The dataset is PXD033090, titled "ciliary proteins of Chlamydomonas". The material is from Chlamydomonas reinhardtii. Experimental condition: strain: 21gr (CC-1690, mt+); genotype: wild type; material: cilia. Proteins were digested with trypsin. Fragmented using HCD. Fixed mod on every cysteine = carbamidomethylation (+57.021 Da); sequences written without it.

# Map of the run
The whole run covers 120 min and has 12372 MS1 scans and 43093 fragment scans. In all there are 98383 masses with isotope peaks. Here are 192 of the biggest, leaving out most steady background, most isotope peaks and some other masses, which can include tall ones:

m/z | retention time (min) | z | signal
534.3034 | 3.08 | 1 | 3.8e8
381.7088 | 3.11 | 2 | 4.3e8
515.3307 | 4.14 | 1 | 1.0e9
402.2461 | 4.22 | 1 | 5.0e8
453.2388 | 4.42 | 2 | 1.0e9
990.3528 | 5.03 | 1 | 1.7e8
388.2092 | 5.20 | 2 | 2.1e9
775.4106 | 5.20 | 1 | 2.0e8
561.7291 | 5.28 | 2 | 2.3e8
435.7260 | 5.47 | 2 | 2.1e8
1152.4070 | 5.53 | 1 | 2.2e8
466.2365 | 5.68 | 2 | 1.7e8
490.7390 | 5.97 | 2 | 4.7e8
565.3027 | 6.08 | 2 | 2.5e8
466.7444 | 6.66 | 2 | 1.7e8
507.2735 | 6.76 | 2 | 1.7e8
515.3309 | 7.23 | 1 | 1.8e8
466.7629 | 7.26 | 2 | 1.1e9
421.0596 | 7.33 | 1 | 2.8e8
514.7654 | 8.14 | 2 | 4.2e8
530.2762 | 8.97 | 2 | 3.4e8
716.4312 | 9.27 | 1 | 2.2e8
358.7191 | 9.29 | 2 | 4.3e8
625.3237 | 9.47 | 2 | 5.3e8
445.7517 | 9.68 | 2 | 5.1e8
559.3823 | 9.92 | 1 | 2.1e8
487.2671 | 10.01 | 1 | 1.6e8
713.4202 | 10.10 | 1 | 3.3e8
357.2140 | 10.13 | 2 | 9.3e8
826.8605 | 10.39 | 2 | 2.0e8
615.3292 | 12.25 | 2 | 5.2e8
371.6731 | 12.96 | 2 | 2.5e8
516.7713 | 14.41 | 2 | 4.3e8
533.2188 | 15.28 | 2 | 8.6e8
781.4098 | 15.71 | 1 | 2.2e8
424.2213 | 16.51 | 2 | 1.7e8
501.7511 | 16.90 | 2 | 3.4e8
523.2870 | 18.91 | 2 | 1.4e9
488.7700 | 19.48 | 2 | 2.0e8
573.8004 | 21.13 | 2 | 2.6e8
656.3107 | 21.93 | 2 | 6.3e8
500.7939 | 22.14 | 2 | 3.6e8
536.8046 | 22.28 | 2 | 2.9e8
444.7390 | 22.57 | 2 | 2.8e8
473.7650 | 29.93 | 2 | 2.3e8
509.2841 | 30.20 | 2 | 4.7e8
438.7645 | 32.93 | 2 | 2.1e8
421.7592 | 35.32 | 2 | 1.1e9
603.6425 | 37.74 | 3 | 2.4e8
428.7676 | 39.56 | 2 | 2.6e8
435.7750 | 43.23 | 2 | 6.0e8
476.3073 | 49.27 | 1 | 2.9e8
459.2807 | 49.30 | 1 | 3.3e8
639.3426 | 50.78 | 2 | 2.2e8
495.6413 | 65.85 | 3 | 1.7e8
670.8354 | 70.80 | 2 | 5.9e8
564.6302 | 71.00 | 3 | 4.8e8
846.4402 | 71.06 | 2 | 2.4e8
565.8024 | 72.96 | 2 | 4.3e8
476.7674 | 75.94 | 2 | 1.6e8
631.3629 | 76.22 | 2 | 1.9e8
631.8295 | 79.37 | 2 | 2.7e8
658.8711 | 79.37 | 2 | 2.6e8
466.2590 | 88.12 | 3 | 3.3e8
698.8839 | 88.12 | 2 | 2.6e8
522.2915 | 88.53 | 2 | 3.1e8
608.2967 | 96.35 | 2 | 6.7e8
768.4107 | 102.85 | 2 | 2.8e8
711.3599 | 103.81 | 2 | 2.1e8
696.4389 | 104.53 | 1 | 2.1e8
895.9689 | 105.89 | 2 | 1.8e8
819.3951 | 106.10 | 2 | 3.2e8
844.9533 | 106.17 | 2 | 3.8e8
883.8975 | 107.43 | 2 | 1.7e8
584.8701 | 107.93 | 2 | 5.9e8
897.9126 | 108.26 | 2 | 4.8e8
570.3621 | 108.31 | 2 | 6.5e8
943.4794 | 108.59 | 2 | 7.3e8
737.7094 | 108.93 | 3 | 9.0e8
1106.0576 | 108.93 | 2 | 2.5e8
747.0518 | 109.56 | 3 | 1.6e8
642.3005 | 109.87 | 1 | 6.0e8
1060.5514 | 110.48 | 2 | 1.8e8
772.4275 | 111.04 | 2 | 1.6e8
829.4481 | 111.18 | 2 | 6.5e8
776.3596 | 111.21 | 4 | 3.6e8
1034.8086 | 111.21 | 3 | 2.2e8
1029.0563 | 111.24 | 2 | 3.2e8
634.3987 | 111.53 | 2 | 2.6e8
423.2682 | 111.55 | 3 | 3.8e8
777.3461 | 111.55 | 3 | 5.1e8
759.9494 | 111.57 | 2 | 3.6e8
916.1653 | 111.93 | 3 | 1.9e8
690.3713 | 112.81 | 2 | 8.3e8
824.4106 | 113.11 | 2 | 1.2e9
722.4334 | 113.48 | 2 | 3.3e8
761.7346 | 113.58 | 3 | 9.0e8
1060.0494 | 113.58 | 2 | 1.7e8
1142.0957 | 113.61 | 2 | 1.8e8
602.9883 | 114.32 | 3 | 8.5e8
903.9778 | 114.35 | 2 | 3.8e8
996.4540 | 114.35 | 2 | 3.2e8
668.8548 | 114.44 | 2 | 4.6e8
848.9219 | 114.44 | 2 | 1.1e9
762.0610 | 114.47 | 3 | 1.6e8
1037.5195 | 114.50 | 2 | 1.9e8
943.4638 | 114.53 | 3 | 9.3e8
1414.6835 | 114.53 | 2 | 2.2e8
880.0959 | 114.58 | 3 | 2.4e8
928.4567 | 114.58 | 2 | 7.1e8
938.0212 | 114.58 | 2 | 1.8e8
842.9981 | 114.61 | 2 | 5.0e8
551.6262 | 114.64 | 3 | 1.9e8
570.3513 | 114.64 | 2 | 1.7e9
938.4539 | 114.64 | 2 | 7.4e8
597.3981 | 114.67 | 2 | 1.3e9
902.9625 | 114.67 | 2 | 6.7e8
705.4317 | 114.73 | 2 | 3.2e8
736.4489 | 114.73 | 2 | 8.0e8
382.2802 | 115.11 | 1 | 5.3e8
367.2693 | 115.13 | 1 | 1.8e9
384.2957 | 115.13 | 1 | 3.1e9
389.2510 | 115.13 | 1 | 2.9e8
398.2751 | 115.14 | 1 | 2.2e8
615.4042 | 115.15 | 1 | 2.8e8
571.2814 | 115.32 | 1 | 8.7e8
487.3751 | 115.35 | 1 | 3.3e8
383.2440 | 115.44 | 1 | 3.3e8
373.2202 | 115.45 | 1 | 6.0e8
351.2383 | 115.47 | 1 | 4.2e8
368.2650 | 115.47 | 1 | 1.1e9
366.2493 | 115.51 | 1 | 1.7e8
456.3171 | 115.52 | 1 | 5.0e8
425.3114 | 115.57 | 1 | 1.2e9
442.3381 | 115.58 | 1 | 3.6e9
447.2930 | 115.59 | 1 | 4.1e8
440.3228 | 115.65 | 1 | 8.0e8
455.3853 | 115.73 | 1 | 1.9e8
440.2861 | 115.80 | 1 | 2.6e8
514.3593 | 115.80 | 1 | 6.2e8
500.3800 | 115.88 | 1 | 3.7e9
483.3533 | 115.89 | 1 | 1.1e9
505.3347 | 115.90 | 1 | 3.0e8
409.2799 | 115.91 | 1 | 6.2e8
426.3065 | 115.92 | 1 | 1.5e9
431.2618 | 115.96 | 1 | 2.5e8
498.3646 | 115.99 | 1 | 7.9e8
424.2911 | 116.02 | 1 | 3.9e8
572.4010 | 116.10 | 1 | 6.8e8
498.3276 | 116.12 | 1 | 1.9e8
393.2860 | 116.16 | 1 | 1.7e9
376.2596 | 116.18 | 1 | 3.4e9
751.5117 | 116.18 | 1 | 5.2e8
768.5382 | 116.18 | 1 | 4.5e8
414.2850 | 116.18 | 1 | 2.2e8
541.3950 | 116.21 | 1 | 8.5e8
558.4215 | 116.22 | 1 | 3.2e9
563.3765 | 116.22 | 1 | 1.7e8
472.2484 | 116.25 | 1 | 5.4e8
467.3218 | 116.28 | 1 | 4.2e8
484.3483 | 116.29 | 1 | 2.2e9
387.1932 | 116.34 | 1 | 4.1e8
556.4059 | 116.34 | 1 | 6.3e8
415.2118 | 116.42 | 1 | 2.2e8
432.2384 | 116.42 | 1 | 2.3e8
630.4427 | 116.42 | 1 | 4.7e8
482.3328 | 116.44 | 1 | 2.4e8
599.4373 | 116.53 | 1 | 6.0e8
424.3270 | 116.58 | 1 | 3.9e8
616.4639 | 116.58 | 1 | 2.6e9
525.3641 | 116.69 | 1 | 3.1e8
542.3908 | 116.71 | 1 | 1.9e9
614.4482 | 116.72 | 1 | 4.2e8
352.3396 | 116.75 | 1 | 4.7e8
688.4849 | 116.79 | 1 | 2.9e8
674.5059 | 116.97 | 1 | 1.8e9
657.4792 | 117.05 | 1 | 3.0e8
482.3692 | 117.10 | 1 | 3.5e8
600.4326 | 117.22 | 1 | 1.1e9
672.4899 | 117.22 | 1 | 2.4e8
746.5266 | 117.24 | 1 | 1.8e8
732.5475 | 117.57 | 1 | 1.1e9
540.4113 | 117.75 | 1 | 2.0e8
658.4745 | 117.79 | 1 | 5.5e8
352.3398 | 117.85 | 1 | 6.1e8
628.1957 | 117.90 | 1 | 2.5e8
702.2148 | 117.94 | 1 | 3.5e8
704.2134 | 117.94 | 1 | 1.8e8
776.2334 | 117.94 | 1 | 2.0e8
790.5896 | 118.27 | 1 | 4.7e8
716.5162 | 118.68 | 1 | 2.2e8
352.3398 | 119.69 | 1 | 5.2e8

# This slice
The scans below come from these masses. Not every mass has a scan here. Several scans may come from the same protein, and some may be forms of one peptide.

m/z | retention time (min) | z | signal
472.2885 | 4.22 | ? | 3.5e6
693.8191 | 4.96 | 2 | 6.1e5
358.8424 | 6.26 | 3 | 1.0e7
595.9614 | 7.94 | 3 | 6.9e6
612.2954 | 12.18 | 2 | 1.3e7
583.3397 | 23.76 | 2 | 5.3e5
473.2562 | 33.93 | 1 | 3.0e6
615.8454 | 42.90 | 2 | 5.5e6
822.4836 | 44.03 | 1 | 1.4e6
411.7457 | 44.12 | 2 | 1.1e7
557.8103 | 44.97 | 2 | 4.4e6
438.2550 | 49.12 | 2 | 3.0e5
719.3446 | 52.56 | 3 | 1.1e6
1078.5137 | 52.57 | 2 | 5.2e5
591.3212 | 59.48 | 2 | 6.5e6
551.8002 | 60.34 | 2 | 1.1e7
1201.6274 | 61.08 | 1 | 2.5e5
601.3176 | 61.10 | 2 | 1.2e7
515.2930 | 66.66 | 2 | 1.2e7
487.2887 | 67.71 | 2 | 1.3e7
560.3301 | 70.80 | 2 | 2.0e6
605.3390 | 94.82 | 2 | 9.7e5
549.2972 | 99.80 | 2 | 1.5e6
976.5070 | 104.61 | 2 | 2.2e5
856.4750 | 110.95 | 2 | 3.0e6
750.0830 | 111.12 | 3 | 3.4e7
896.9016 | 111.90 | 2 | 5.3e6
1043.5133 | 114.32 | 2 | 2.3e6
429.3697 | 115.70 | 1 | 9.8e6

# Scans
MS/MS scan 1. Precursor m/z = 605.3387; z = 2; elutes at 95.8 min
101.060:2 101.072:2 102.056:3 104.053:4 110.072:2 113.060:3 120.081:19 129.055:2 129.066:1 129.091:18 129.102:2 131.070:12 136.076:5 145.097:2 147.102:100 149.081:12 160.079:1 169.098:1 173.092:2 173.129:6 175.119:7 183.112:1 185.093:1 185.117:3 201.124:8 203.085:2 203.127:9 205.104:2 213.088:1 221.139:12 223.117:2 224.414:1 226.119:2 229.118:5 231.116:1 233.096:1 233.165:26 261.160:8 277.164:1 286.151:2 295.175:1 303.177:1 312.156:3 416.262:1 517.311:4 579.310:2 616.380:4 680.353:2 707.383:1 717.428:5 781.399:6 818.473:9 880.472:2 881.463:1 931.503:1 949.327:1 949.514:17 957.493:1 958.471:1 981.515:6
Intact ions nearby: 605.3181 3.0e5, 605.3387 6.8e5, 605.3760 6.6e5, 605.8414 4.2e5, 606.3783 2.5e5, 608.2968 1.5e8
What it could be:
  FIMTTVTIQR | confident
Source protein: Spermatogenesis-associated protein 17 (CHLRE_11g482300v5, A0A2K3D8V0)
What each peak is:
- a2+, 233.165
- immonium F, 120.081
- y8+, 949.514
- y7+, 818.473
- b2+, 261.160
- y1+, 175.119
- y6+, 717.428
- immonium M, 104.053
- y5+, 616.380
- y4+, 517.311
- y2-NH3+, 286.151
- immonium Q, 101.072
- y3+, 416.262
- y2+, 303.177
- y8-H2O+, 931.503

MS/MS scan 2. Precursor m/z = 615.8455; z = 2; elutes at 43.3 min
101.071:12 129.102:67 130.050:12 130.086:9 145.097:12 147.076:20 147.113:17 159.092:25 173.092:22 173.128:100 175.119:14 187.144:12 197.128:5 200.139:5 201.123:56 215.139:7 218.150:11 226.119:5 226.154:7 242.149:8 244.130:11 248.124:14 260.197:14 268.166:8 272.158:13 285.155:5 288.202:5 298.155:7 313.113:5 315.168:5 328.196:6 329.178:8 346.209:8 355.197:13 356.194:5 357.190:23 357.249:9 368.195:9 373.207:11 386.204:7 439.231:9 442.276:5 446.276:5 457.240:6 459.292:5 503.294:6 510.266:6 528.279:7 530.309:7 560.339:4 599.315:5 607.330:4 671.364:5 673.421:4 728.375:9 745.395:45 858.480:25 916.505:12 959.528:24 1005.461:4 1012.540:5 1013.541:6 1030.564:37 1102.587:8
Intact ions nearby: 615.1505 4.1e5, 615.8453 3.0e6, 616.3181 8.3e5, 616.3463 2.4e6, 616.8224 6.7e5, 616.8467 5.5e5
What it could be:
  KWNELTIQAK | confident
Source protein: Flagellar radial spoke protein 5 (RSP5, Q27YU7)
What each peak is:
- y1-H2O+, 129.102
- y2-NH3+, 201.123
- immonium W, 159.092
- y1+, 147.113
- y5-NH3++, 272.158
- y8+, 916.505
- immonium Q, 101.071
- y2+, 218.150
- y1-NH3+, 130.086
- y3+, 346.209
- y3-NH3+, 329.178
- y9+, 1102.587
- b2-NH3+, 298.155
- b8+, 1013.541
- y3-H2O+, 328.196
- y2-H2O+, 200.139
- y4+, 459.292
- y6+, 673.421
- y5+, 560.339
- precursor-NH3++, 607.330
Another precursor seems to contribute: SIATLQSNQLR, 2+, precursor 615.85. Ions: y1+ 175.119, y2+ 288.202, b4+ 373.207, y6+ 745.395, y7+ 858.480, y8+ 959.528, y9+ 1030.564

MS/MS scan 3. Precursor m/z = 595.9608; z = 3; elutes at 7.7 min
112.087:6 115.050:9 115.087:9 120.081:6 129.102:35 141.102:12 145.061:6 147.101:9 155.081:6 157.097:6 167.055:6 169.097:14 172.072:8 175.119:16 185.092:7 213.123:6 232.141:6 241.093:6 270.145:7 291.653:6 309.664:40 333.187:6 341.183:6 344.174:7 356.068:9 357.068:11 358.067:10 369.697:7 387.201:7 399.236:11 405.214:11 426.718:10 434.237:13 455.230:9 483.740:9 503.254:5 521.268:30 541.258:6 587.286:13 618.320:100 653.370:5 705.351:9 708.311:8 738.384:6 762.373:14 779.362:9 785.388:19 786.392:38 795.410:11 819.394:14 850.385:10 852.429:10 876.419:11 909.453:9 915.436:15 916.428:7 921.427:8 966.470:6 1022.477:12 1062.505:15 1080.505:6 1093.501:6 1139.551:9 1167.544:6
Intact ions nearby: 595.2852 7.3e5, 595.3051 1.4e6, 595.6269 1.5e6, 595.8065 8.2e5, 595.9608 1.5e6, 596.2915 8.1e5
What it could be:
  LERPGGAGGGGGGGSPSTTGR selected as M+1 | confident
Source protein: Spermatogenesis-associated protein 17 (CHLRE_11g482300v5, A0A2K3D8V0)
What each peak is:
- y6+, 618.320
- y6++, 309.664
- y5+, 521.268
- y1+, 175.119
- y11-H2O+, 915.436
- b14-H2O+, 1062.505
- y8+, 762.373
- y9+, 819.394
- y4+, 434.237
- b3+, 399.236
- b9+, 795.410
- y10+, 876.419
- b10+, 852.429
- b10++, 426.718
- b11+, 909.453
- y7+, 705.351
- a15+, 1139.551
- internal-GG, 115.050
- b12++, 483.740
- b11++, 455.230
- internal-GGG, 172.072
- b8++, 369.697
- y7-H2O++, 344.174
- internal-SP, 185.092
- y2+, 232.141
- b14+, 1080.505
- y3+, 333.187
- b12+, 966.470
- immonium R-NH3, 112.087
- b8+, 738.384
- b15+, 1167.544
- internal-PG, 155.081
- internal-SP-CO, 157.097
- b7++, 341.183
- internal-GS, 145.061
- y5-H2O+, 503.254

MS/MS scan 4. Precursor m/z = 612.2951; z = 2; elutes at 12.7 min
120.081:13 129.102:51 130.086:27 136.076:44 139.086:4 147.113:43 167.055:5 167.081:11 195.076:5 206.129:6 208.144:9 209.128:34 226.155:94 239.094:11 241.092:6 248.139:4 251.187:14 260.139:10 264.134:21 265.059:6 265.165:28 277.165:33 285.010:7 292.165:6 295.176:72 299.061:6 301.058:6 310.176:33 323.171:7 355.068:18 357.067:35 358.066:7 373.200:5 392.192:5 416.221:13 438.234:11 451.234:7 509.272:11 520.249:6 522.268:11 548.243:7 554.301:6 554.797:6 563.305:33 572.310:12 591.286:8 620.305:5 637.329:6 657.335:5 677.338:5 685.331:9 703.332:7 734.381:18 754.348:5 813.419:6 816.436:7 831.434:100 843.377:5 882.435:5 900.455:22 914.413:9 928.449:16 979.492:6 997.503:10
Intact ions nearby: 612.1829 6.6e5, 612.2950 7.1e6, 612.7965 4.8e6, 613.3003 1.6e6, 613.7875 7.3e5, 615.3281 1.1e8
What it could be:
  RPADM[+15.9949]AAGGAYK | likely
Source protein: SBP-type domain-containing protein (CHLRE_07g345050v5, A0A2K3DKY1), if the peptide is right
What each peak is:
- y1-H2O+, 129.102
- immonium Y, 136.076
- y1+, 147.113
- y2+, 310.176
- y1-NH3+, 130.086
- y4+, 438.234
- b10+, 914.413
- y7+, 637.329
- y2-H2O+, 292.165
- b9+, 843.377
- y7-NH3+, 620.305

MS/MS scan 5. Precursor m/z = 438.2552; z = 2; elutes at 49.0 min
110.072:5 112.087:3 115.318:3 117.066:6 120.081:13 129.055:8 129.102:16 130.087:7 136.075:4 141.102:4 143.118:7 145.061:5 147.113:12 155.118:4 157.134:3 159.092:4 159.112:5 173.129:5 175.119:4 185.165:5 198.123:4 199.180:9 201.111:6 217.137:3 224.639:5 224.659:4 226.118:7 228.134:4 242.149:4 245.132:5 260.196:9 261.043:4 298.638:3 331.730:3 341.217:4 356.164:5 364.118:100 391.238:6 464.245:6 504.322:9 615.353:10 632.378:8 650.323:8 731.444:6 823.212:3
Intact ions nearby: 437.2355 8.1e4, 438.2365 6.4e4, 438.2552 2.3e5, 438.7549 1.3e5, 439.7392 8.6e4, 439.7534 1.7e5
What it could be:
  GSVQLMLK | confident
Source protein: Flagellar radial spoke protein 5 (RSP5, Q27YU7)
What each peak is:
- y1-H2O+, 129.102
- y1+, 147.113
- y5-NH3+, 615.353
- y2+, 260.196
- y4+, 504.322
- y5+, 632.378
- b3-H2O+, 226.118
- y1-NH3+, 130.087
- y6+, 731.444
- y3+, 391.238
- a2+, 117.066
- b2+, 145.061
- internal-VQL, 341.217

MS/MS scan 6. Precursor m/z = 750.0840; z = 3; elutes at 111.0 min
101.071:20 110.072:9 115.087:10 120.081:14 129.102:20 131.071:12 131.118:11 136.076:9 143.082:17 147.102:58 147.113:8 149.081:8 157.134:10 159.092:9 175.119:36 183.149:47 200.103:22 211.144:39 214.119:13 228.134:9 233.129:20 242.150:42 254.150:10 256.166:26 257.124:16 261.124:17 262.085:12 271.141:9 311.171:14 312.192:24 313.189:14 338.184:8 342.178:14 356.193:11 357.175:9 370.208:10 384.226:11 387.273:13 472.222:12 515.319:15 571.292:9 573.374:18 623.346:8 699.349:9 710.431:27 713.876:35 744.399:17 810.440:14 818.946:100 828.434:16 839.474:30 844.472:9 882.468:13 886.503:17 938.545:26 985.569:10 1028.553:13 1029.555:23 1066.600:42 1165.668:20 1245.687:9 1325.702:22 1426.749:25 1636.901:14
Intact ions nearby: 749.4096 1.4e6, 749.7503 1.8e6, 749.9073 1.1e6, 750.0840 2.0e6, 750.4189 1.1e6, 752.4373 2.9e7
What it could be:
  AAIQAGVPITCVQVEHSVLVR selected as M+1 | confident
Source protein: Flagellar radial spoke protein 5 (RSP5, Q27YU7)
What each peak is:
- y14++, 818.946
- internal-PI-CO, 183.149
- y9+, 1066.600
- internal-IQ, 242.150
- internal-PI, 211.144
- y1+, 175.119
- y12++, 713.876
- y7+, 839.474
- y6+, 710.431
- b3+, 256.166
- y8+, 938.545
- y12+, 1426.749
- internal-PIT, 312.192
- y11+, 1325.702
- internal-QA, 200.103
- y10+, 1165.668
- immonium Q, 101.071
- y5+, 573.374
- b2+, 143.082
- internal-QAG, 257.124
- internal-AIQ, 313.189
- y14-NH3++, 810.440
- b20-NH3++, 1028.553
- y3+, 387.273
- internal-PITC, 472.222
- internal-TC, 262.085
- internal-QAGV, 356.193
- b4+, 384.226
- a2+, 115.087
- internal-GVP, 254.150
- internal-IQAG, 370.208
- immonium H, 110.072
- internal-VQ, 228.134
- internal-QVE, 357.175
- internal-PITCVQ, 699.349
- internal-PITCV, 571.292

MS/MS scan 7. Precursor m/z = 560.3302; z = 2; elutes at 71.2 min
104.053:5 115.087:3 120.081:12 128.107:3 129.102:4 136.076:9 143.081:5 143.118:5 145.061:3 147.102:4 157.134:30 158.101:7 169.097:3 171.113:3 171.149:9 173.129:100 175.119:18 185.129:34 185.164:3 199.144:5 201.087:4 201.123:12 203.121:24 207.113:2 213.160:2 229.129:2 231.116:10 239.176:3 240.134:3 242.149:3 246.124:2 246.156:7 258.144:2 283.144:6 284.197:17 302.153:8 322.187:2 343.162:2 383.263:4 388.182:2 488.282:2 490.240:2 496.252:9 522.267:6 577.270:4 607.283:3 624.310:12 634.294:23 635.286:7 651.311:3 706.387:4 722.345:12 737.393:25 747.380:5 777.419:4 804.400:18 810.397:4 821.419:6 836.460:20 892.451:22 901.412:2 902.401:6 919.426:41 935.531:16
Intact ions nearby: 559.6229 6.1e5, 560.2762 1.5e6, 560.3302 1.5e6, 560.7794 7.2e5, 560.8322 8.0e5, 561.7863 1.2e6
What it could be:
  AIVVIQSYAR | confident
Source protein: Spermatogenesis-associated protein 17 (CHLRE_11g482300v5, A0A2K3D8V0)
What each peak is:
- b2+, 185.129
- a2+, 157.134
- y6+, 737.393
- y7+, 836.460
- y1+, 175.119
- b3+, 284.197
- y8+, 935.531
- y5+, 624.310
- y4+, 496.252
- immonium Y, 136.076
- y2+, 246.156
- b4+, 383.263
- y5-NH3+, 607.283
- y2-NH3+, 229.129

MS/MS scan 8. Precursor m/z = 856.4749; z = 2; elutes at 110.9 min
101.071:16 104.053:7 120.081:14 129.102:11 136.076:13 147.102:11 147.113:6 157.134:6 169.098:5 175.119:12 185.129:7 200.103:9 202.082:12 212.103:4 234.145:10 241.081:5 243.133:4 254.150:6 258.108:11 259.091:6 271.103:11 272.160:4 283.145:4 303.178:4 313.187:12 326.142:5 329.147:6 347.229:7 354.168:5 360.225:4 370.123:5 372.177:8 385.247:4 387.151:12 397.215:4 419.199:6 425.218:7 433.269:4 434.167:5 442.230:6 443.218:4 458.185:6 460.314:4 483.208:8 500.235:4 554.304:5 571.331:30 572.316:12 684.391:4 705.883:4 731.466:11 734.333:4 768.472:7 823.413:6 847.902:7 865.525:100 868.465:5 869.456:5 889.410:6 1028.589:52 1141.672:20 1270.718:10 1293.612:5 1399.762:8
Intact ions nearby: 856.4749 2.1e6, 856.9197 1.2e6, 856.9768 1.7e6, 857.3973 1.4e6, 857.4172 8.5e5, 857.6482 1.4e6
What it could be:
  LAQEEIYPPVAVVAGR | confident
Source protein: Spermatogenesis-associated protein 17 (CHLRE_11g482300v5, A0A2K3D8V0)
What each peak is:
- y9+, 865.525
- y10+, 1028.589
- y11+, 1141.672
- immonium Q, 101.071
- immonium Y, 136.076
- b3+, 313.187
- internal-QEE, 387.151
- y1+, 175.119
- internal-QE, 258.108
- y12+, 1270.718
- internal-AQ, 200.103
- internal-EEI, 372.177
- y13+, 1399.762
- b2+, 185.129
- y8+, 768.472
- internal-AQE, 329.147
- b4+, 442.230
- a2+, 157.134
- internal-AQEE, 458.185
- internal-EE, 259.091
- internal-EEI-H2O, 354.168
- internal-EE-H2O, 241.081
- internal-QEEI, 500.235
- y3+, 303.178
- y9++, 433.269
- internal-EI, 243.133

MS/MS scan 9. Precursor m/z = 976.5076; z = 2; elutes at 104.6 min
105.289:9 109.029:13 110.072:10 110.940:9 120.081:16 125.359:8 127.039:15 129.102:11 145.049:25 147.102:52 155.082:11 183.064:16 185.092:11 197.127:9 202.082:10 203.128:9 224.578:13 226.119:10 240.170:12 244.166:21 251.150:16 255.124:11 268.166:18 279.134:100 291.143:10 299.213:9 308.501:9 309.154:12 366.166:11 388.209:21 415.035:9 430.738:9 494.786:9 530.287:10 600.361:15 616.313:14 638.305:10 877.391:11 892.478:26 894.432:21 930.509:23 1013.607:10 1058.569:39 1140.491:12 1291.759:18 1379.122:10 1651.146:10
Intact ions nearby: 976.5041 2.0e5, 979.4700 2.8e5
What it could be:
  LHHLVSTAAQPGIFNSPY | probable
Source protein: Spermatogenesis-associated protein 17 (CHLRE_11g482300v5, A0A2K3D8V0)
What each peak is:
- y2+, 279.134
- b10+, 1058.569
- b9+, 930.509
- b3+, 388.209
- y8+, 894.432
- internal-PGI, 268.166
- b2+, 251.150
- immonium F, 120.081
- b5+, 600.361
- y3+, 366.166
- immonium H, 110.072

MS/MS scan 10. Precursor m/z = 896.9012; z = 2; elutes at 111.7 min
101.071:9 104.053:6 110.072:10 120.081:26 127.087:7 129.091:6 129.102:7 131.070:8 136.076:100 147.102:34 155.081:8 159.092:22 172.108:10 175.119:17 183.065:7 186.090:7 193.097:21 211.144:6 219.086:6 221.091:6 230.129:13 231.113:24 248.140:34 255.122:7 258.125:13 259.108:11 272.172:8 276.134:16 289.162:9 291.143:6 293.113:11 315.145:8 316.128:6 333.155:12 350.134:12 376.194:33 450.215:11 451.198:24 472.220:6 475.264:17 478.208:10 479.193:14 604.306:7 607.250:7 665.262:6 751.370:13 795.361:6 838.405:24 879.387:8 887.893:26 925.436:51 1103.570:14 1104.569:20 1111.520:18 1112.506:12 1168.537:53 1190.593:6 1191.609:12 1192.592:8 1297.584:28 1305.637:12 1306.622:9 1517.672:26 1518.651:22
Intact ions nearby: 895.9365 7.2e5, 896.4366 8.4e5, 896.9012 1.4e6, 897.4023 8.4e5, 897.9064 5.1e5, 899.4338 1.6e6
What it could be:
  QFGYEGWSSFEVSGGR | confident
Source protein: Flagellar radial spoke protein 5 (RSP5, Q27YU7)
What each peak is:
- immonium Y, 136.076
- y11+, 1168.537
- y9+, 925.436
- a2+, 248.140
- y4+, 376.194
- y12+, 1297.584
- precursor-H2O++, 887.893
- immonium F, 120.081
- y14+, 1517.672
- y8+, 838.405
- immonium W, 159.092
- internal-GY-CO, 193.097
- y10+, 1111.520
- y1+, 175.119
- y5+, 475.264
- b2+, 276.134
- b4-NH3+, 479.193
- b2-H2O+, 258.125
- y7+, 751.370
- b3+, 333.155
- internal-GYE, 350.134
- b2-NH3+, 259.108
- internal-YE, 293.113
- b4-H2O+, 478.208
- y3+, 289.162
- a1+, 101.071
- b3-H2O+, 315.145
- y6+, 604.306
- b5-H2O+, 607.250
- b3-NH3+, 316.128
- internal-GY, 221.091
- b6-NH3+, 665.262

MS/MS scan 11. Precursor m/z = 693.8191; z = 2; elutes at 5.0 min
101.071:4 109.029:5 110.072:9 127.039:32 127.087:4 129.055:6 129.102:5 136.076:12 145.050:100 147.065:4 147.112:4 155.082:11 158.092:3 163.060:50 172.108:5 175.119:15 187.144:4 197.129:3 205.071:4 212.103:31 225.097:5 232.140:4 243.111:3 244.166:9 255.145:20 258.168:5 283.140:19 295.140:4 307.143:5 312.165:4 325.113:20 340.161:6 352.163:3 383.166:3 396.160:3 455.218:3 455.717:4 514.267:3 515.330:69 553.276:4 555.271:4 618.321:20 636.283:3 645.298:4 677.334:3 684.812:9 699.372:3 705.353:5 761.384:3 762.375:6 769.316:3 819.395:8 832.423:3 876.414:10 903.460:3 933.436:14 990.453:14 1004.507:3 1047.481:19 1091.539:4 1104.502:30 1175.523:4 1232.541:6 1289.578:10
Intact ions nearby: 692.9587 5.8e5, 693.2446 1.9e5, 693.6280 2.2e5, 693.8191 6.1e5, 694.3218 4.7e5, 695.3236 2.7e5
What it could be:
  PGGAGGGGGGGSPSTTGR | probable
Source protein: Spermatogenesis-associated protein 17 (CHLRE_11g482300v5, A0A2K3D8V0)
What each peak is:
- b3+, 212.103
- y14+, 1104.502
- y6+, 618.321
- a4+, 255.145
- y13+, 1047.481
- b4+, 283.140
- y1+, 175.119
- y11+, 933.436
- y12+, 990.453
- b2+, 155.082
- y17+, 1289.578
- y10+, 876.414
- precursor-H2O++, 684.812
- y9+, 819.395
- y8+, 762.375
- b5+, 340.161
- y7+, 705.353
- y2+, 232.140
- a2+, 127.087
- y17++, 645.298
- a5+, 312.165
- internal-GGAG, 243.111
- y1-NH3+, 158.092
- y17-H2O++, 636.283
- b12+, 769.316

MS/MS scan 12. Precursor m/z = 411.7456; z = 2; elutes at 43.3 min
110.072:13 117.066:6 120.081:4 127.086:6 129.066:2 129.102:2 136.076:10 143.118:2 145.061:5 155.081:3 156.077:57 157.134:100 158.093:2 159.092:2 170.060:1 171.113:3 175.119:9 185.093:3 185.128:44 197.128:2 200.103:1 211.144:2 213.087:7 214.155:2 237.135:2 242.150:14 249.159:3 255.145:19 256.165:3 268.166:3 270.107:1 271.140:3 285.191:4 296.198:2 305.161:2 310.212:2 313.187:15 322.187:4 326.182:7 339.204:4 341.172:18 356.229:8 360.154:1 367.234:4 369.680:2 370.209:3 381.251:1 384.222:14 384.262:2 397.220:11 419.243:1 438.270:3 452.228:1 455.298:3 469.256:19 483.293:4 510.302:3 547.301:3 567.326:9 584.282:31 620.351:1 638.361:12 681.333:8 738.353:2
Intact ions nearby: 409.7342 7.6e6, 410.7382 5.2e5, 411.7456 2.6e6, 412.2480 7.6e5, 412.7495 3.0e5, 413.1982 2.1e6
What it could be:
  ALAGLAAVH | confident
Source protein: Flagellar radial spoke protein 5 (RSP5, Q27YU7)
What each peak is:
- a2+, 157.134
- y1+, 156.077
- b2+, 185.128
- y2+, 255.145
- b4+, 313.187
- internal-LAG, 242.150
- immonium H, 110.072
- y7+, 638.361
- y4+, 397.220
- y6+, 567.326
- y3+, 326.182
- a4+, 285.191
- internal-GL, 171.113
- b3+, 256.165
- y5+, 510.302
- y2-H2O+, 237.135
- internal-GL-CO, 143.118
- internal-AG, 129.066

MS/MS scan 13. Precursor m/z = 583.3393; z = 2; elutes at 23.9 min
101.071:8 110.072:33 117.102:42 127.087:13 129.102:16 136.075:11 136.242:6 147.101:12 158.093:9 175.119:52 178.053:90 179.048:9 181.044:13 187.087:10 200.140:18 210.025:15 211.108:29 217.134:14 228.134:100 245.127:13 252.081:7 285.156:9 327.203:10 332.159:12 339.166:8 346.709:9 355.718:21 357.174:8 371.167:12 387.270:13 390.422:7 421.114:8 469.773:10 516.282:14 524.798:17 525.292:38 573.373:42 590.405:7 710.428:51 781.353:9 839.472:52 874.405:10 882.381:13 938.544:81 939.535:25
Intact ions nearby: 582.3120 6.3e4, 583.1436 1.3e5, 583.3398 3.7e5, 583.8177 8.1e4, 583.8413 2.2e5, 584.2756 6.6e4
What it could be:
  VQVEHSVLVR | confident
Source protein: Flagellar radial spoke protein 5 (RSP5, Q27YU7)
What each peak is:
- b2+, 228.134
- y8+, 938.544
- y1+, 175.119
- y7+, 839.472
- y6+, 710.428
- y5+, 573.373
- y9-NH3++, 525.292
- immonium H, 110.072
- b2-NH3+, 211.108
- y6++, 355.718
- a2+, 200.140
- y9-H2O++, 524.798
- y3+, 387.270
- b6-NH3++, 332.159
- b3+, 327.203
- y8++, 469.773
- y6-H2O++, 346.709
- y1-NH3+, 158.093
- immonium Q, 101.071
- internal-QVE, 357.174
- internal-QVE-H2O, 339.166

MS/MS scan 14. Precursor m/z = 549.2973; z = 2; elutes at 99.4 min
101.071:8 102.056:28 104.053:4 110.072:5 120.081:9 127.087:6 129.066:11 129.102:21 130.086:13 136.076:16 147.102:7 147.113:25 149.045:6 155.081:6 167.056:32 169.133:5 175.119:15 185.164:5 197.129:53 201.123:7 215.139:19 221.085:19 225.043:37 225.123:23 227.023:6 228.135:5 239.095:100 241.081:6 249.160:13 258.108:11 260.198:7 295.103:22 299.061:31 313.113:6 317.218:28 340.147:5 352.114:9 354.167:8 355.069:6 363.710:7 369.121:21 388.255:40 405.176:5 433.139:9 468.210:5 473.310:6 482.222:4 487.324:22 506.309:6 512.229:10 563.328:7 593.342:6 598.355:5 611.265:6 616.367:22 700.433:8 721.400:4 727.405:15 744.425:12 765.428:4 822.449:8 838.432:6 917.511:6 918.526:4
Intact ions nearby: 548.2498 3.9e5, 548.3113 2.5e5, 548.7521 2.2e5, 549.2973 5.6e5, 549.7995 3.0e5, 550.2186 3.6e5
What it could be:
  [-17.0265]-QLEQEVAGLK | confident
Source protein: Flagellar radial spoke protein 5 (RSP5, Q27YU7)
What each peak is:
- a2+, 197.129
- y4+, 388.255
- y3+, 317.218
- immonium E, 102.056
- y1+, 147.113
- b2+, 225.123
- y5+, 487.324
- y6+, 616.367
- y1-H2O+, 129.102
- y7-NH3+, 727.405
- y1-NH3+, 130.086
- y7+, 744.425
- b3+, 354.167
- immonium Q, 101.071
- y7-H2O++, 363.710
- y2+, 260.198
- b5+, 611.265
- y6-H2O+, 598.355
- internal-VAG, 228.135
- b4+, 482.222

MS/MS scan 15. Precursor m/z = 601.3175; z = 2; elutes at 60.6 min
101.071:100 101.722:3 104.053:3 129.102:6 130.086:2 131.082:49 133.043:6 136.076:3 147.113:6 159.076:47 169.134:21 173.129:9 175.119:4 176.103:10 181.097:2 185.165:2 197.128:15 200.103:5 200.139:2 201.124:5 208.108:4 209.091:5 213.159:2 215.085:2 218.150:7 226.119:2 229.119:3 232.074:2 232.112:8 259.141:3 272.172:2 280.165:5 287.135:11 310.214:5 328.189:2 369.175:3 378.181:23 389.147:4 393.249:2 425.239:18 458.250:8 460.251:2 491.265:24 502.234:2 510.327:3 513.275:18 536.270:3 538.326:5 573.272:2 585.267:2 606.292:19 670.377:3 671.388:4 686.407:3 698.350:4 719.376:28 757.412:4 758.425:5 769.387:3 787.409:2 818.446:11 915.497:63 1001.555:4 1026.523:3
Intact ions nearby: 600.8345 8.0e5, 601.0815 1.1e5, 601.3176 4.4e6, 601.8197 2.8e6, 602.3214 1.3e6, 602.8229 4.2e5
What it could be:
  SAQPVLDLCAK | confident
Source protein: Flagellar radial spoke protein 5 (RSP5, Q27YU7)
What each peak is:
- immonium Q, 101.071
- y8+, 915.497
- a2+, 131.082
- b2+, 159.076
- y6+, 719.376
- y4+, 491.265
- y3+, 378.181
- internal-PV-CO, 169.134
- y5+, 606.292
- y9-H2O++, 513.275
- internal-PVLD, 425.239
- internal-PV, 197.128
- y7+, 818.446
- b3+, 287.135
- y8++, 458.250
- y2+, 218.150
- y1+, 147.113
- immonium C(cam), 133.043
- y1-H2O+, 129.102
- internal-AQ, 200.103
- y2-NH3+, 201.124
- internal-PVL, 310.214
- internal-PVLDL, 538.326
- internal-PVLDLC, 698.350
- internal-DLC, 389.147
- y9-NH3+, 1026.523
- a3+, 259.141
- internal-LD, 229.119
- internal-CA, 232.074
- internal-VL-CO, 185.165
- y1-NH3+, 130.086
- internal-QP, 226.119
- internal-VLD, 328.189
- internal-LDLC, 502.234
- y2-H2O+, 200.139
- internal-VL, 213.159

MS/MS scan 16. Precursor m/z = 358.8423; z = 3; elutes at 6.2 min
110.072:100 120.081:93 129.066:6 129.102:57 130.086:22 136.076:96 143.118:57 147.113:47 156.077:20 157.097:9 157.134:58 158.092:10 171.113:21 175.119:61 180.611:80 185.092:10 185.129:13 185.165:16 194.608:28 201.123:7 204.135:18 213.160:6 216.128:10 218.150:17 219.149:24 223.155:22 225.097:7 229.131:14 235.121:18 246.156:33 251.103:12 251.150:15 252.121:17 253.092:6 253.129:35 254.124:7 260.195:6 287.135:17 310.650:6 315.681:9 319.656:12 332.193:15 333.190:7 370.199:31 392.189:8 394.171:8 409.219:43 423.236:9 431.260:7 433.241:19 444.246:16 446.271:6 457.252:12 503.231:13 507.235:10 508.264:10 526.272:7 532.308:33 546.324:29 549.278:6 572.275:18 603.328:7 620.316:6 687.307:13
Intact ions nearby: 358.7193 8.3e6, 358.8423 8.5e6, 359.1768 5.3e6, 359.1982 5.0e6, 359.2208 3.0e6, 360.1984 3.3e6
What it could be:
  HIHDYYAR | confident
Source protein: Spermatogenesis-associated protein 17 (CHLRE_11g482300v5, A0A2K3D8V0)
What each peak is:
- immonium H, 110.072
- immonium Y, 136.076
- y1+, 175.119
- y3+, 409.219
- y2+, 246.156
- b3-H2O+, 370.199
- b3++, 194.608
- a2+, 223.155
- y4+, 572.275
- b4++, 252.121
- b2+, 251.150
- y2-NH3+, 229.131
- b4+, 503.231
- y5+, 687.307
- y1-NH3+, 158.092
- y3-NH3+, 392.189

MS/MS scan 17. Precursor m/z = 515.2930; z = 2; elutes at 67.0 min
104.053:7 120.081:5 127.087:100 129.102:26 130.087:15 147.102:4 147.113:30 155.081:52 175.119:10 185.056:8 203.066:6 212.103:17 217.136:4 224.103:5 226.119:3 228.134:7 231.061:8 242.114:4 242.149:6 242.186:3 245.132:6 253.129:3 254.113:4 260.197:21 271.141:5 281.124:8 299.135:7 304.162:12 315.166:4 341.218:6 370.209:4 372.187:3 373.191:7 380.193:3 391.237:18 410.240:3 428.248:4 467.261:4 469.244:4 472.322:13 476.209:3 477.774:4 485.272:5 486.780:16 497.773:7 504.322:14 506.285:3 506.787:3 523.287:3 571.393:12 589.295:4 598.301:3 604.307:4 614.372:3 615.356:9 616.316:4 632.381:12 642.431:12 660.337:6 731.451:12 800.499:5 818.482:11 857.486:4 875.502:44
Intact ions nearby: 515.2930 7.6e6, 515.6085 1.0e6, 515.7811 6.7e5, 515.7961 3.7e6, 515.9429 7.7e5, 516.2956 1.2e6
Relative to scan 5, the neutral mass is about 154.08 Da heavier. Recurring here: scan 5's y1+, y2+, y3+, y4+, y5+ and y6+. Moved by the same mass: scan 5's b2+ to 299.135 (b4+ here).
What it could be:
  GPGSVQLMLK | confident
Source protein: Flagellar radial spoke protein 5 (RSP5, Q27YU7)
What each peak is:
- a2+, 127.087
- b2+, 155.081
- y8+, 875.502
- y1+, 147.113
- y1-H2O+, 129.102
- y2+, 260.197
- y3+, 391.237
- b3+, 212.103
- y9++, 486.780
- y1-NH3+, 130.087
- y4+, 504.322
- y6+, 731.451
- y5+, 632.381
- y7+, 818.482
- y5-NH3+, 615.356
- b4-H2O+, 281.124
- internal-VQ, 228.134
- immonium M, 104.053
- b4+, 299.135
- internal-QLM, 373.191
- internal-VQL, 341.218
- internal-QL, 242.149
- internal-LM, 245.132
- internal-PGS-H2O, 224.103
- a4+, 271.141
- internal-SVQ, 315.166
- y9-H2O++, 477.774
- y8-H2O+, 857.486
- internal-PGS, 242.114
- internal-SVQL, 428.248
- internal-PGSVQ, 469.244
- internal-LM-CO, 217.136
- internal-GSVQ, 372.187
- precursor-H2O++ iso1, 506.787
- b5-H2O+, 380.193
- precursor-H2O++, 506.285
- y2-H2O+, 242.186

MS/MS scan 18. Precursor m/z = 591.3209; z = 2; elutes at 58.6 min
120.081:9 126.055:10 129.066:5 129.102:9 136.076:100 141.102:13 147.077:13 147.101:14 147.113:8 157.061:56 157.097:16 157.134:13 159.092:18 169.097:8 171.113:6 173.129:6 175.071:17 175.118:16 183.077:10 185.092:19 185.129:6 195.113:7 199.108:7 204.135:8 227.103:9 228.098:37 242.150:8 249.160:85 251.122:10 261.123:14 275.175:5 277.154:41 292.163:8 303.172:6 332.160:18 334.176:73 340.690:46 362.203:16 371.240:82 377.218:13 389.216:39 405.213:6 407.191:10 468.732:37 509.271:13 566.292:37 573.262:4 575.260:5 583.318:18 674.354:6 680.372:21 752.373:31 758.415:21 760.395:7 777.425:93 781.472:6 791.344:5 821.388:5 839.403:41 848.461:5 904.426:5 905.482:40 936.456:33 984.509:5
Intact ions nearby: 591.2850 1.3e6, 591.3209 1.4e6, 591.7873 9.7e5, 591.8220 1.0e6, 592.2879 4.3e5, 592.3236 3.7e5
What it could be:
  YLGAPPPDPVR | confident
Source protein: Flagellar radial spoke protein 5 (RSP5, Q27YU7)
What each peak is:
- immonium Y, 136.076
- y7+, 777.425
- a2+, 249.160
- y3+, 371.240
- b3+, 334.176
- y6++, 340.690
- b2+, 277.154
- y9+, 905.482
- y7++, 389.216
- y5-NH3+, 566.292
- y6+, 680.372
- y5+, 583.318
- y1+, 175.118
- a4+, 377.218
- internal-AP-CO, 141.102
- internal-PPPD, 407.191
- internal-LGA, 242.150
- y5++, 292.163
- internal-AP, 169.097
- y7-NH3+, 760.395
- internal-PP, 195.113
- internal-LG, 171.113
- b4+, 405.213
- internal-GA, 129.066
- y8+, 848.461
Another precursor seems to contribute: SSAPSWGFGTGK, 2+, precursor 591.28. Ions: y1+ 147.113, b2+ 175.071, y2+ 204.135, y4+ 362.203, y5+ 509.271, y7+ 752.373, y8+ 839.403, y9+ 936.456

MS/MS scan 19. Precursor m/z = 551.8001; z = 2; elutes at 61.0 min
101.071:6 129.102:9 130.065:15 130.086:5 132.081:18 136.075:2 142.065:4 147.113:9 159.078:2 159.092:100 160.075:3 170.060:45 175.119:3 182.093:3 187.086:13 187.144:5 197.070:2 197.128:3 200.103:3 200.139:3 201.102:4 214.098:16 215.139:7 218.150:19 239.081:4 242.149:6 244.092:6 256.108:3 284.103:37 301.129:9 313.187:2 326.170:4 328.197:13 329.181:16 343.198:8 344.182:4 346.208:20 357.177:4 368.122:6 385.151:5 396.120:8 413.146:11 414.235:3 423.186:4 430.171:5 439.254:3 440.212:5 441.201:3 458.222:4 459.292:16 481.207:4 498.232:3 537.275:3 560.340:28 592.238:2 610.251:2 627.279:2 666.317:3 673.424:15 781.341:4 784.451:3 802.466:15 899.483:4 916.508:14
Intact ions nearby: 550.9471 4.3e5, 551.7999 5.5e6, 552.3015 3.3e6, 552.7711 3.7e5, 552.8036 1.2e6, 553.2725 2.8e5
Compared with scan 2, the neutral mass is about 128.09 Da lighter. Recurring here: scan 2's y1+, y2+, y3+, y4+, y5+, y6+ and y8+.
What it could be:
  WNELTIQAK | confident
Source protein: Flagellar radial spoke protein 5 (RSP5, Q27YU7)
What each peak is:
- immonium W, 159.092
- b2-NH3+, 284.103
- y5+, 560.340
- y3+, 346.208
- y2+, 218.150
- y3-NH3+, 329.181
- y4+, 459.292
- y7+, 802.466
- y6+, 673.424
- y8+, 916.508
- y3-H2O+, 328.197
- b3-NH3+, 413.146
- y1+, 147.113
- b2+, 301.129
- y1-H2O+, 129.102
- internal-TIQ, 343.198
- internal-LT, 215.139
- immonium Q, 101.071
- internal-NE, 244.092
- internal-IQ, 242.149
- y1-NH3+, 130.086
- internal-LT-CO, 187.144
- b3+, 430.171
- internal-NEL, 357.177
- y8-NH3+, 899.483
- internal-ELT-H2O, 326.170
- internal-NELT, 458.222
- internal-ELT, 344.182
- internal-QA, 200.103
- internal-TIQA, 414.235
- internal-LT-H2O, 197.128
- y7-H2O+, 784.451
- y2-H2O+, 200.139
- b5-NH3+, 627.279
- internal-IQA, 313.187

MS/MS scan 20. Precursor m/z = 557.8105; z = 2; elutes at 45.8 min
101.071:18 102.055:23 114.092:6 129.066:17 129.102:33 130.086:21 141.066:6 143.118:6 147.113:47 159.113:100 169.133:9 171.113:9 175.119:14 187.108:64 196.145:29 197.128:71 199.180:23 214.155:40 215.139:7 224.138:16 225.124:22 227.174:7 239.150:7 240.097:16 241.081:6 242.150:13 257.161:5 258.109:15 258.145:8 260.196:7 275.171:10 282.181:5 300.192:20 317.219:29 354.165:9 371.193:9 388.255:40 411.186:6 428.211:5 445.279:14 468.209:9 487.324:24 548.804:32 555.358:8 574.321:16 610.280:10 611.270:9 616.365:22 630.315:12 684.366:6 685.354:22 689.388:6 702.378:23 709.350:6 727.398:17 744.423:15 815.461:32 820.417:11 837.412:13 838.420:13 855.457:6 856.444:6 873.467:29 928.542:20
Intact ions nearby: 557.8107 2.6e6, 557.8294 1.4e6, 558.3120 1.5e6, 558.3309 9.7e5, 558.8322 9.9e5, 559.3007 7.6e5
Compared with scan 14, this peptide measures about 17.03 Da heavier. Recurring here: that scan's y1+, y2+, y3+, y4+, y5+, y6+ and y7+. Moved by the same mass: scan 14's b2+ to 242.150, b3+ to 371.193.
What it could be:
  QLEQEVAGLK | confident
Source protein: Flagellar radial spoke protein 5 (RSP5, Q27YU7)
What each peak is:
- y1+, 147.113
- y4+, 388.255
- a2+, 214.155
- y1-H2O+, 129.102
- precursor-H2O++, 548.804
- y3+, 317.219
- y8+, 873.467
- y5+, 487.324
- immonium E, 102.055
- y6+, 616.365
- b2-NH3+, 225.124
- y1-NH3+, 130.086
- y3-NH3+, 300.192
- a1+, 101.071
- y7-NH3+, 727.398
- internal-AG, 129.066
- b2-H2O+, 224.138
- internal-EQ-H2O, 240.097
- internal-EQ, 258.109
- y7+, 744.423
- b2+, 242.150
- b8-H2O+ iso1, 838.420
- b8-H2O+, 837.412
- b5-H2O+, 610.280
- b3-NH3+, 354.165
- b3+, 371.193
- b5-NH3+, 611.270
- internal-VA, 171.113
- y2+, 260.196
- b6-H2O+, 709.350
- y8-NH3+, 856.444
- internal-VA-CO, 143.118
- y8-H2O+, 855.457
- internal-QEVA, 428.211
Another precursor seems to contribute: SVIIQEGLQK, 2+, precursor 557.83. Ions: b2+ 187.108, y2+ 275.171, y4+ 445.279, y5+ 574.321, y6+ 702.378, y7+ 815.461, y8+ 928.542

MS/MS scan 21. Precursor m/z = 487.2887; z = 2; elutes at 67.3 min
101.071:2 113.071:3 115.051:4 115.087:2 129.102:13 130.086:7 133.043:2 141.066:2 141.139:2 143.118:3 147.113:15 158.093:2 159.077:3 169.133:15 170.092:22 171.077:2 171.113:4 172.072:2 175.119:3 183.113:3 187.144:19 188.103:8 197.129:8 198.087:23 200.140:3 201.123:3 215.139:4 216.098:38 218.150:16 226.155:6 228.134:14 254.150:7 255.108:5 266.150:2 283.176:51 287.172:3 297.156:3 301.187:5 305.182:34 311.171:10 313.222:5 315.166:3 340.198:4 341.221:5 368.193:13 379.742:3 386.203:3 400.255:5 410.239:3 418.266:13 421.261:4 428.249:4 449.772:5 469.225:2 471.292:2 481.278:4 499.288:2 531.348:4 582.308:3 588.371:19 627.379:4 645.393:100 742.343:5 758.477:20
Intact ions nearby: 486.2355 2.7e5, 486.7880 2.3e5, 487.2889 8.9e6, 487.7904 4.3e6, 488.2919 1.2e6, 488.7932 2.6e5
What it could be:
  GGTLGGLLSAK | confident
Source protein: Flagellar radial spoke protein 5 (RSP5, Q27YU7)
What each peak is:
- y7+, 645.393
- b3+, 216.098
- y3+, 305.182
- b3-H2O+, 198.087
- y8+, 758.477
- internal-TL-CO, 187.144
- y6+, 588.371
- y2+, 218.150
- y1+, 147.113
- internal-LGG, 228.134
- y4+, 418.266
- y1-H2O+, 129.102
- b5-H2O+, 368.193
- b4-H2O+, 311.171
- a3+, 188.103
- internal-TL-H2O, 197.129
- y1-NH3+, 130.086
- internal-LGGL, 341.221
- y10-H2O++, 449.772
- y4-H2O+, 400.255
- y7-H2O+, 627.379
- internal-TL, 215.139
- y5+, 531.348
- b2+, 115.051
- y9-H2O++, 421.261
- internal-LG, 171.113
- internal-GT, 159.077
- y2-H2O+, 200.140
- y2-NH3+, 201.123
- b5+, 386.203
- internal-LG-CO, 143.118
- y3-H2O+, 287.172
- y8++, 379.742
- internal-GT-H2O, 141.066

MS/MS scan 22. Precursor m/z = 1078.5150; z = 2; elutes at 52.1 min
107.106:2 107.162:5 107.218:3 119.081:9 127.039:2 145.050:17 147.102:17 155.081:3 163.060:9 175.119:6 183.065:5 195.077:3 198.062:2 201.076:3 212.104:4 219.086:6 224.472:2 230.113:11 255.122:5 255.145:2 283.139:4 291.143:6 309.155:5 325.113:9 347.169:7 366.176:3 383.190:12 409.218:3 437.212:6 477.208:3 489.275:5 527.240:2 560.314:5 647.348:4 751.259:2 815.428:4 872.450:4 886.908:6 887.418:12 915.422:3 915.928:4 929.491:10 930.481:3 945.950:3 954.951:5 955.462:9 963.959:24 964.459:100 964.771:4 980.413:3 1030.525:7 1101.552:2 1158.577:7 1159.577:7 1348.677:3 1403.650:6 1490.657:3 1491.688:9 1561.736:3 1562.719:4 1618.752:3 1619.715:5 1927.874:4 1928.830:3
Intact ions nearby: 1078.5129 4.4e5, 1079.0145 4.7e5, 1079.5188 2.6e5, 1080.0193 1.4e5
What it could be:
  TQPGPGGASGGMGATGGPASAGGSLR | confident
Source protein: Spermatogenesis-associated protein 17 (CHLRE_11g482300v5, A0A2K3D8V0)
What each peak is:
- y24++, 963.959
- b2+, 230.113
- y11+, 929.491
- y24-NH3++, 955.462
- b19-H2O+, 1491.688
- y14+ iso1, 1159.577
- y12+, 1030.525
- y14+, 1158.577
- y17+, 1403.650
- y22++, 886.908
- y1+, 175.119
- internal-PGPGGA, 437.212
- b3-H2O+, 309.155
- y6+, 560.314
- y24-H2O++, 954.951
- y5+, 489.275
- b2-H2O+, 212.104
- y23++ iso1, 915.928
- y10+, 872.450
- y9+, 815.428
- internal-QPG, 283.139
- y7+, 647.348
- y23++, 915.422
- y20+, 1618.752
- b4-H2O+, 366.176
- b12-H2O+, 980.413
- y19+, 1561.736
- y13+, 1101.552

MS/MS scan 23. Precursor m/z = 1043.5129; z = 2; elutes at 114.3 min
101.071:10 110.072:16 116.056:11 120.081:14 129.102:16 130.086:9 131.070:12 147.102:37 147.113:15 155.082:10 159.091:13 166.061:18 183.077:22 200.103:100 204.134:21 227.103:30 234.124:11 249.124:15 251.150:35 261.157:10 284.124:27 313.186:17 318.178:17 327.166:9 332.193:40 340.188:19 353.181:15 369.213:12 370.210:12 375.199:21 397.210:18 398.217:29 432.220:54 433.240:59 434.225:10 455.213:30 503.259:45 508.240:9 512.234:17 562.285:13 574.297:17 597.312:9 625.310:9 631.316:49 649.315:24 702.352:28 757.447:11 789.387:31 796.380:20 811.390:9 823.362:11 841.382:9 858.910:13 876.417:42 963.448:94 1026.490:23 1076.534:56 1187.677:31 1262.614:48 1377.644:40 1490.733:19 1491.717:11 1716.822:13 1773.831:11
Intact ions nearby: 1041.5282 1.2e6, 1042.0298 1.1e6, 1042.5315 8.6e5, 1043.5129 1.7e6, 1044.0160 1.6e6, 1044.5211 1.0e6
What it could be:
  AQLGPELDWLSSSAGAAGGGGGK | confident
Source protein: Spermatogenesis-associated protein 17 (CHLRE_11g482300v5, A0A2K3D8V0)
What each peak is:
- b2+, 200.103
- y13+, 963.448
- y14+, 1076.534
- y6+, 432.220
- y9+, 631.316
- y15+, 1262.614
- y7+, 503.259
- y12+, 876.417
- y16+, 1377.644
- y11+, 789.387
- internal-PE, 227.103
- internal-PELD, 455.213
- y10+, 702.352
- internal-GPE, 284.124
- b2-NH3+, 183.077
- y5+, 375.199
- y2+, 204.134
- internal-PEL, 340.188
- y17+, 1490.733
- internal-LGPE, 397.210
- y8+, 574.297
- y4+, 318.178
- b3+, 313.186
- y1-H2O+, 129.102
- y1+, 147.113
- b4-NH3+, 353.181
- y19+, 1716.822
- y19++, 858.910
- immonium W, 159.091
- b4+, 370.210
- y20+, 1773.831
- internal-GP, 155.082
- immonium Q, 101.071
- y3+, 261.157
- y1-NH3+, 130.086

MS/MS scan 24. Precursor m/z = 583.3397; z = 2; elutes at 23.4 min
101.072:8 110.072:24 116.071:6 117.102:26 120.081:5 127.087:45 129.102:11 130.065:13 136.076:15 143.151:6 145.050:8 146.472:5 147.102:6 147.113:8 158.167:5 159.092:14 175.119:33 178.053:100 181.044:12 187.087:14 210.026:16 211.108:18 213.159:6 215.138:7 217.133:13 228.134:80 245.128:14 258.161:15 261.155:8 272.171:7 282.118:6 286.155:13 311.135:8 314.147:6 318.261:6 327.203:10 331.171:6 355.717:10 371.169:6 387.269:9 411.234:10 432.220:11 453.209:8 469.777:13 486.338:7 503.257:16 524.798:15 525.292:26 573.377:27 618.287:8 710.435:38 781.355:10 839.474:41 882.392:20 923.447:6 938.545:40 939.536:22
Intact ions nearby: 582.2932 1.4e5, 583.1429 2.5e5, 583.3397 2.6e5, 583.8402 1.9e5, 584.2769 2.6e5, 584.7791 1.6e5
Same precursor as scan 13. Recurring here: that scan's y1+, y3+, y5+, y6+, y6++, y7+, y8+ and y8++.
What it could be:
  VQVEHSVLVR | confident
Source protein: Flagellar radial spoke protein 5 (RSP5, Q27YU7)
What each peak is:
- b2+, 228.134
- y7+, 839.474
- y8+, 938.545
- y6+, 710.435
- y1+, 175.119
- y5+, 573.377
- y9-NH3++, 525.292
- immonium H, 110.072
- b2-NH3+, 211.108
- y9-H2O++, 524.798
- y8++, 469.777
- y7-H2O++, 411.234
- b3+, 327.203
- y6++, 355.717
- y3+, 387.269
- immonium Q, 101.072
- internal-VEHS, 453.209
- y4+, 486.338
- internal-VL, 213.159

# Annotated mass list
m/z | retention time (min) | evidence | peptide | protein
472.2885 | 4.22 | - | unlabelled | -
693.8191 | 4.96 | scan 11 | PGGAGGGGGGGSPSTTGR | Spermatogenesis-associated protein 17 (A0A2K3D8V0)
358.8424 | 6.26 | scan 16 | HIHDYYAR | Spermatogenesis-associated protein 17 (A0A2K3D8V0)
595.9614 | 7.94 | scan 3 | LERPGGAGGGGGGGSPSTTGR selected as M+1 | Spermatogenesis-associated protein 17 (A0A2K3D8V0)
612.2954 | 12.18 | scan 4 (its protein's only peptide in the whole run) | RPADM[+15.9949]AAGGAYK (uncertain) | SBP-type domain-containing protein (A0A2K3DKY1), if the peptide is right (rests on one peptide)
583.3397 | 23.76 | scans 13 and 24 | VQVEHSVLVR | RSP5
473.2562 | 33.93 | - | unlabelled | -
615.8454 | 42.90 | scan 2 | KWNELTIQAK | RSP5
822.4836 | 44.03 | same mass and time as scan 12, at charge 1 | ALAGLAAVH | RSP5
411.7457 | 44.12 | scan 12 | ALAGLAAVH | RSP5
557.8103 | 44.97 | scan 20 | QLEQEVAGLK | RSP5
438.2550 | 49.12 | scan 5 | GSVQLMLK | RSP5
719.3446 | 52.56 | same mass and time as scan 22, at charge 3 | TQPGPGGASGGMGATGGPASAGGSLR | Spermatogenesis-associated protein 17 (A0A2K3D8V0)
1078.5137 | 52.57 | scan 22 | TQPGPGGASGGMGATGGPASAGGSLR | Spermatogenesis-associated protein 17 (A0A2K3D8V0)
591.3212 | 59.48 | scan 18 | YLGAPPPDPVR | RSP5
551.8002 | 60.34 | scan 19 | WNELTIQAK | RSP5
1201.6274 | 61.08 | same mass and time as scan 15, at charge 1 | SAQPVLDLCAK | RSP5
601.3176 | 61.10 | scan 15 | SAQPVLDLCAK | RSP5
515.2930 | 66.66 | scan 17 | GPGSVQLMLK | RSP5
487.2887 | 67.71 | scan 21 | GGTLGGLLSAK | RSP5
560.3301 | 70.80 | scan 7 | AIVVIQSYAR | Spermatogenesis-associated protein 17 (A0A2K3D8V0)
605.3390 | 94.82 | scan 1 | FIMTTVTIQR | Spermatogenesis-associated protein 17 (A0A2K3D8V0)
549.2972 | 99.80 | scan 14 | [-17.0265]-QLEQEVAGLK | RSP5
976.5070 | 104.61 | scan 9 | LHHLVSTAAQPGIFNSPY | Spermatogenesis-associated protein 17 (A0A2K3D8V0)
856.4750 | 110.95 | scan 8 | LAQEEIYPPVAVVAGR | Spermatogenesis-associated protein 17 (A0A2K3D8V0)
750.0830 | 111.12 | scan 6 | AAIQAGVPITCVQVEHSVLVR selected as M+1 | RSP5
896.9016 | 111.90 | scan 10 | QFGYEGWSSFEVSGGR | RSP5
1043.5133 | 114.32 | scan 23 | AQLGPELDWLSSSAGAAGGGGGK | Spermatogenesis-associated protein 17 (A0A2K3D8V0)
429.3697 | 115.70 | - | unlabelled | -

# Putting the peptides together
- Scans 1, 3, 7, 8, 9, 11, 16, 22 and 23: 9 peptides of Spermatogenesis-associated protein 17 (CHLRE_11g482300v5, A0A2K3D8V0). These scans cover residues 36-45, 56-65, 111-118, 166-183, 208-230, 242-262, 272-297 and 303-318 of its 427 residues.
- Scans 2, 5, 6, 10, 12, 13, 14, 15, 17, 18, 19, 20, 21 and 24: 12 peptides of Flagellar radial spoke protein 5 (RSP5, Q27YU7). These scans cover residues 102-121, 226-235, 346-377, 386-407, 477-492 and 513-521 of its 527 residues.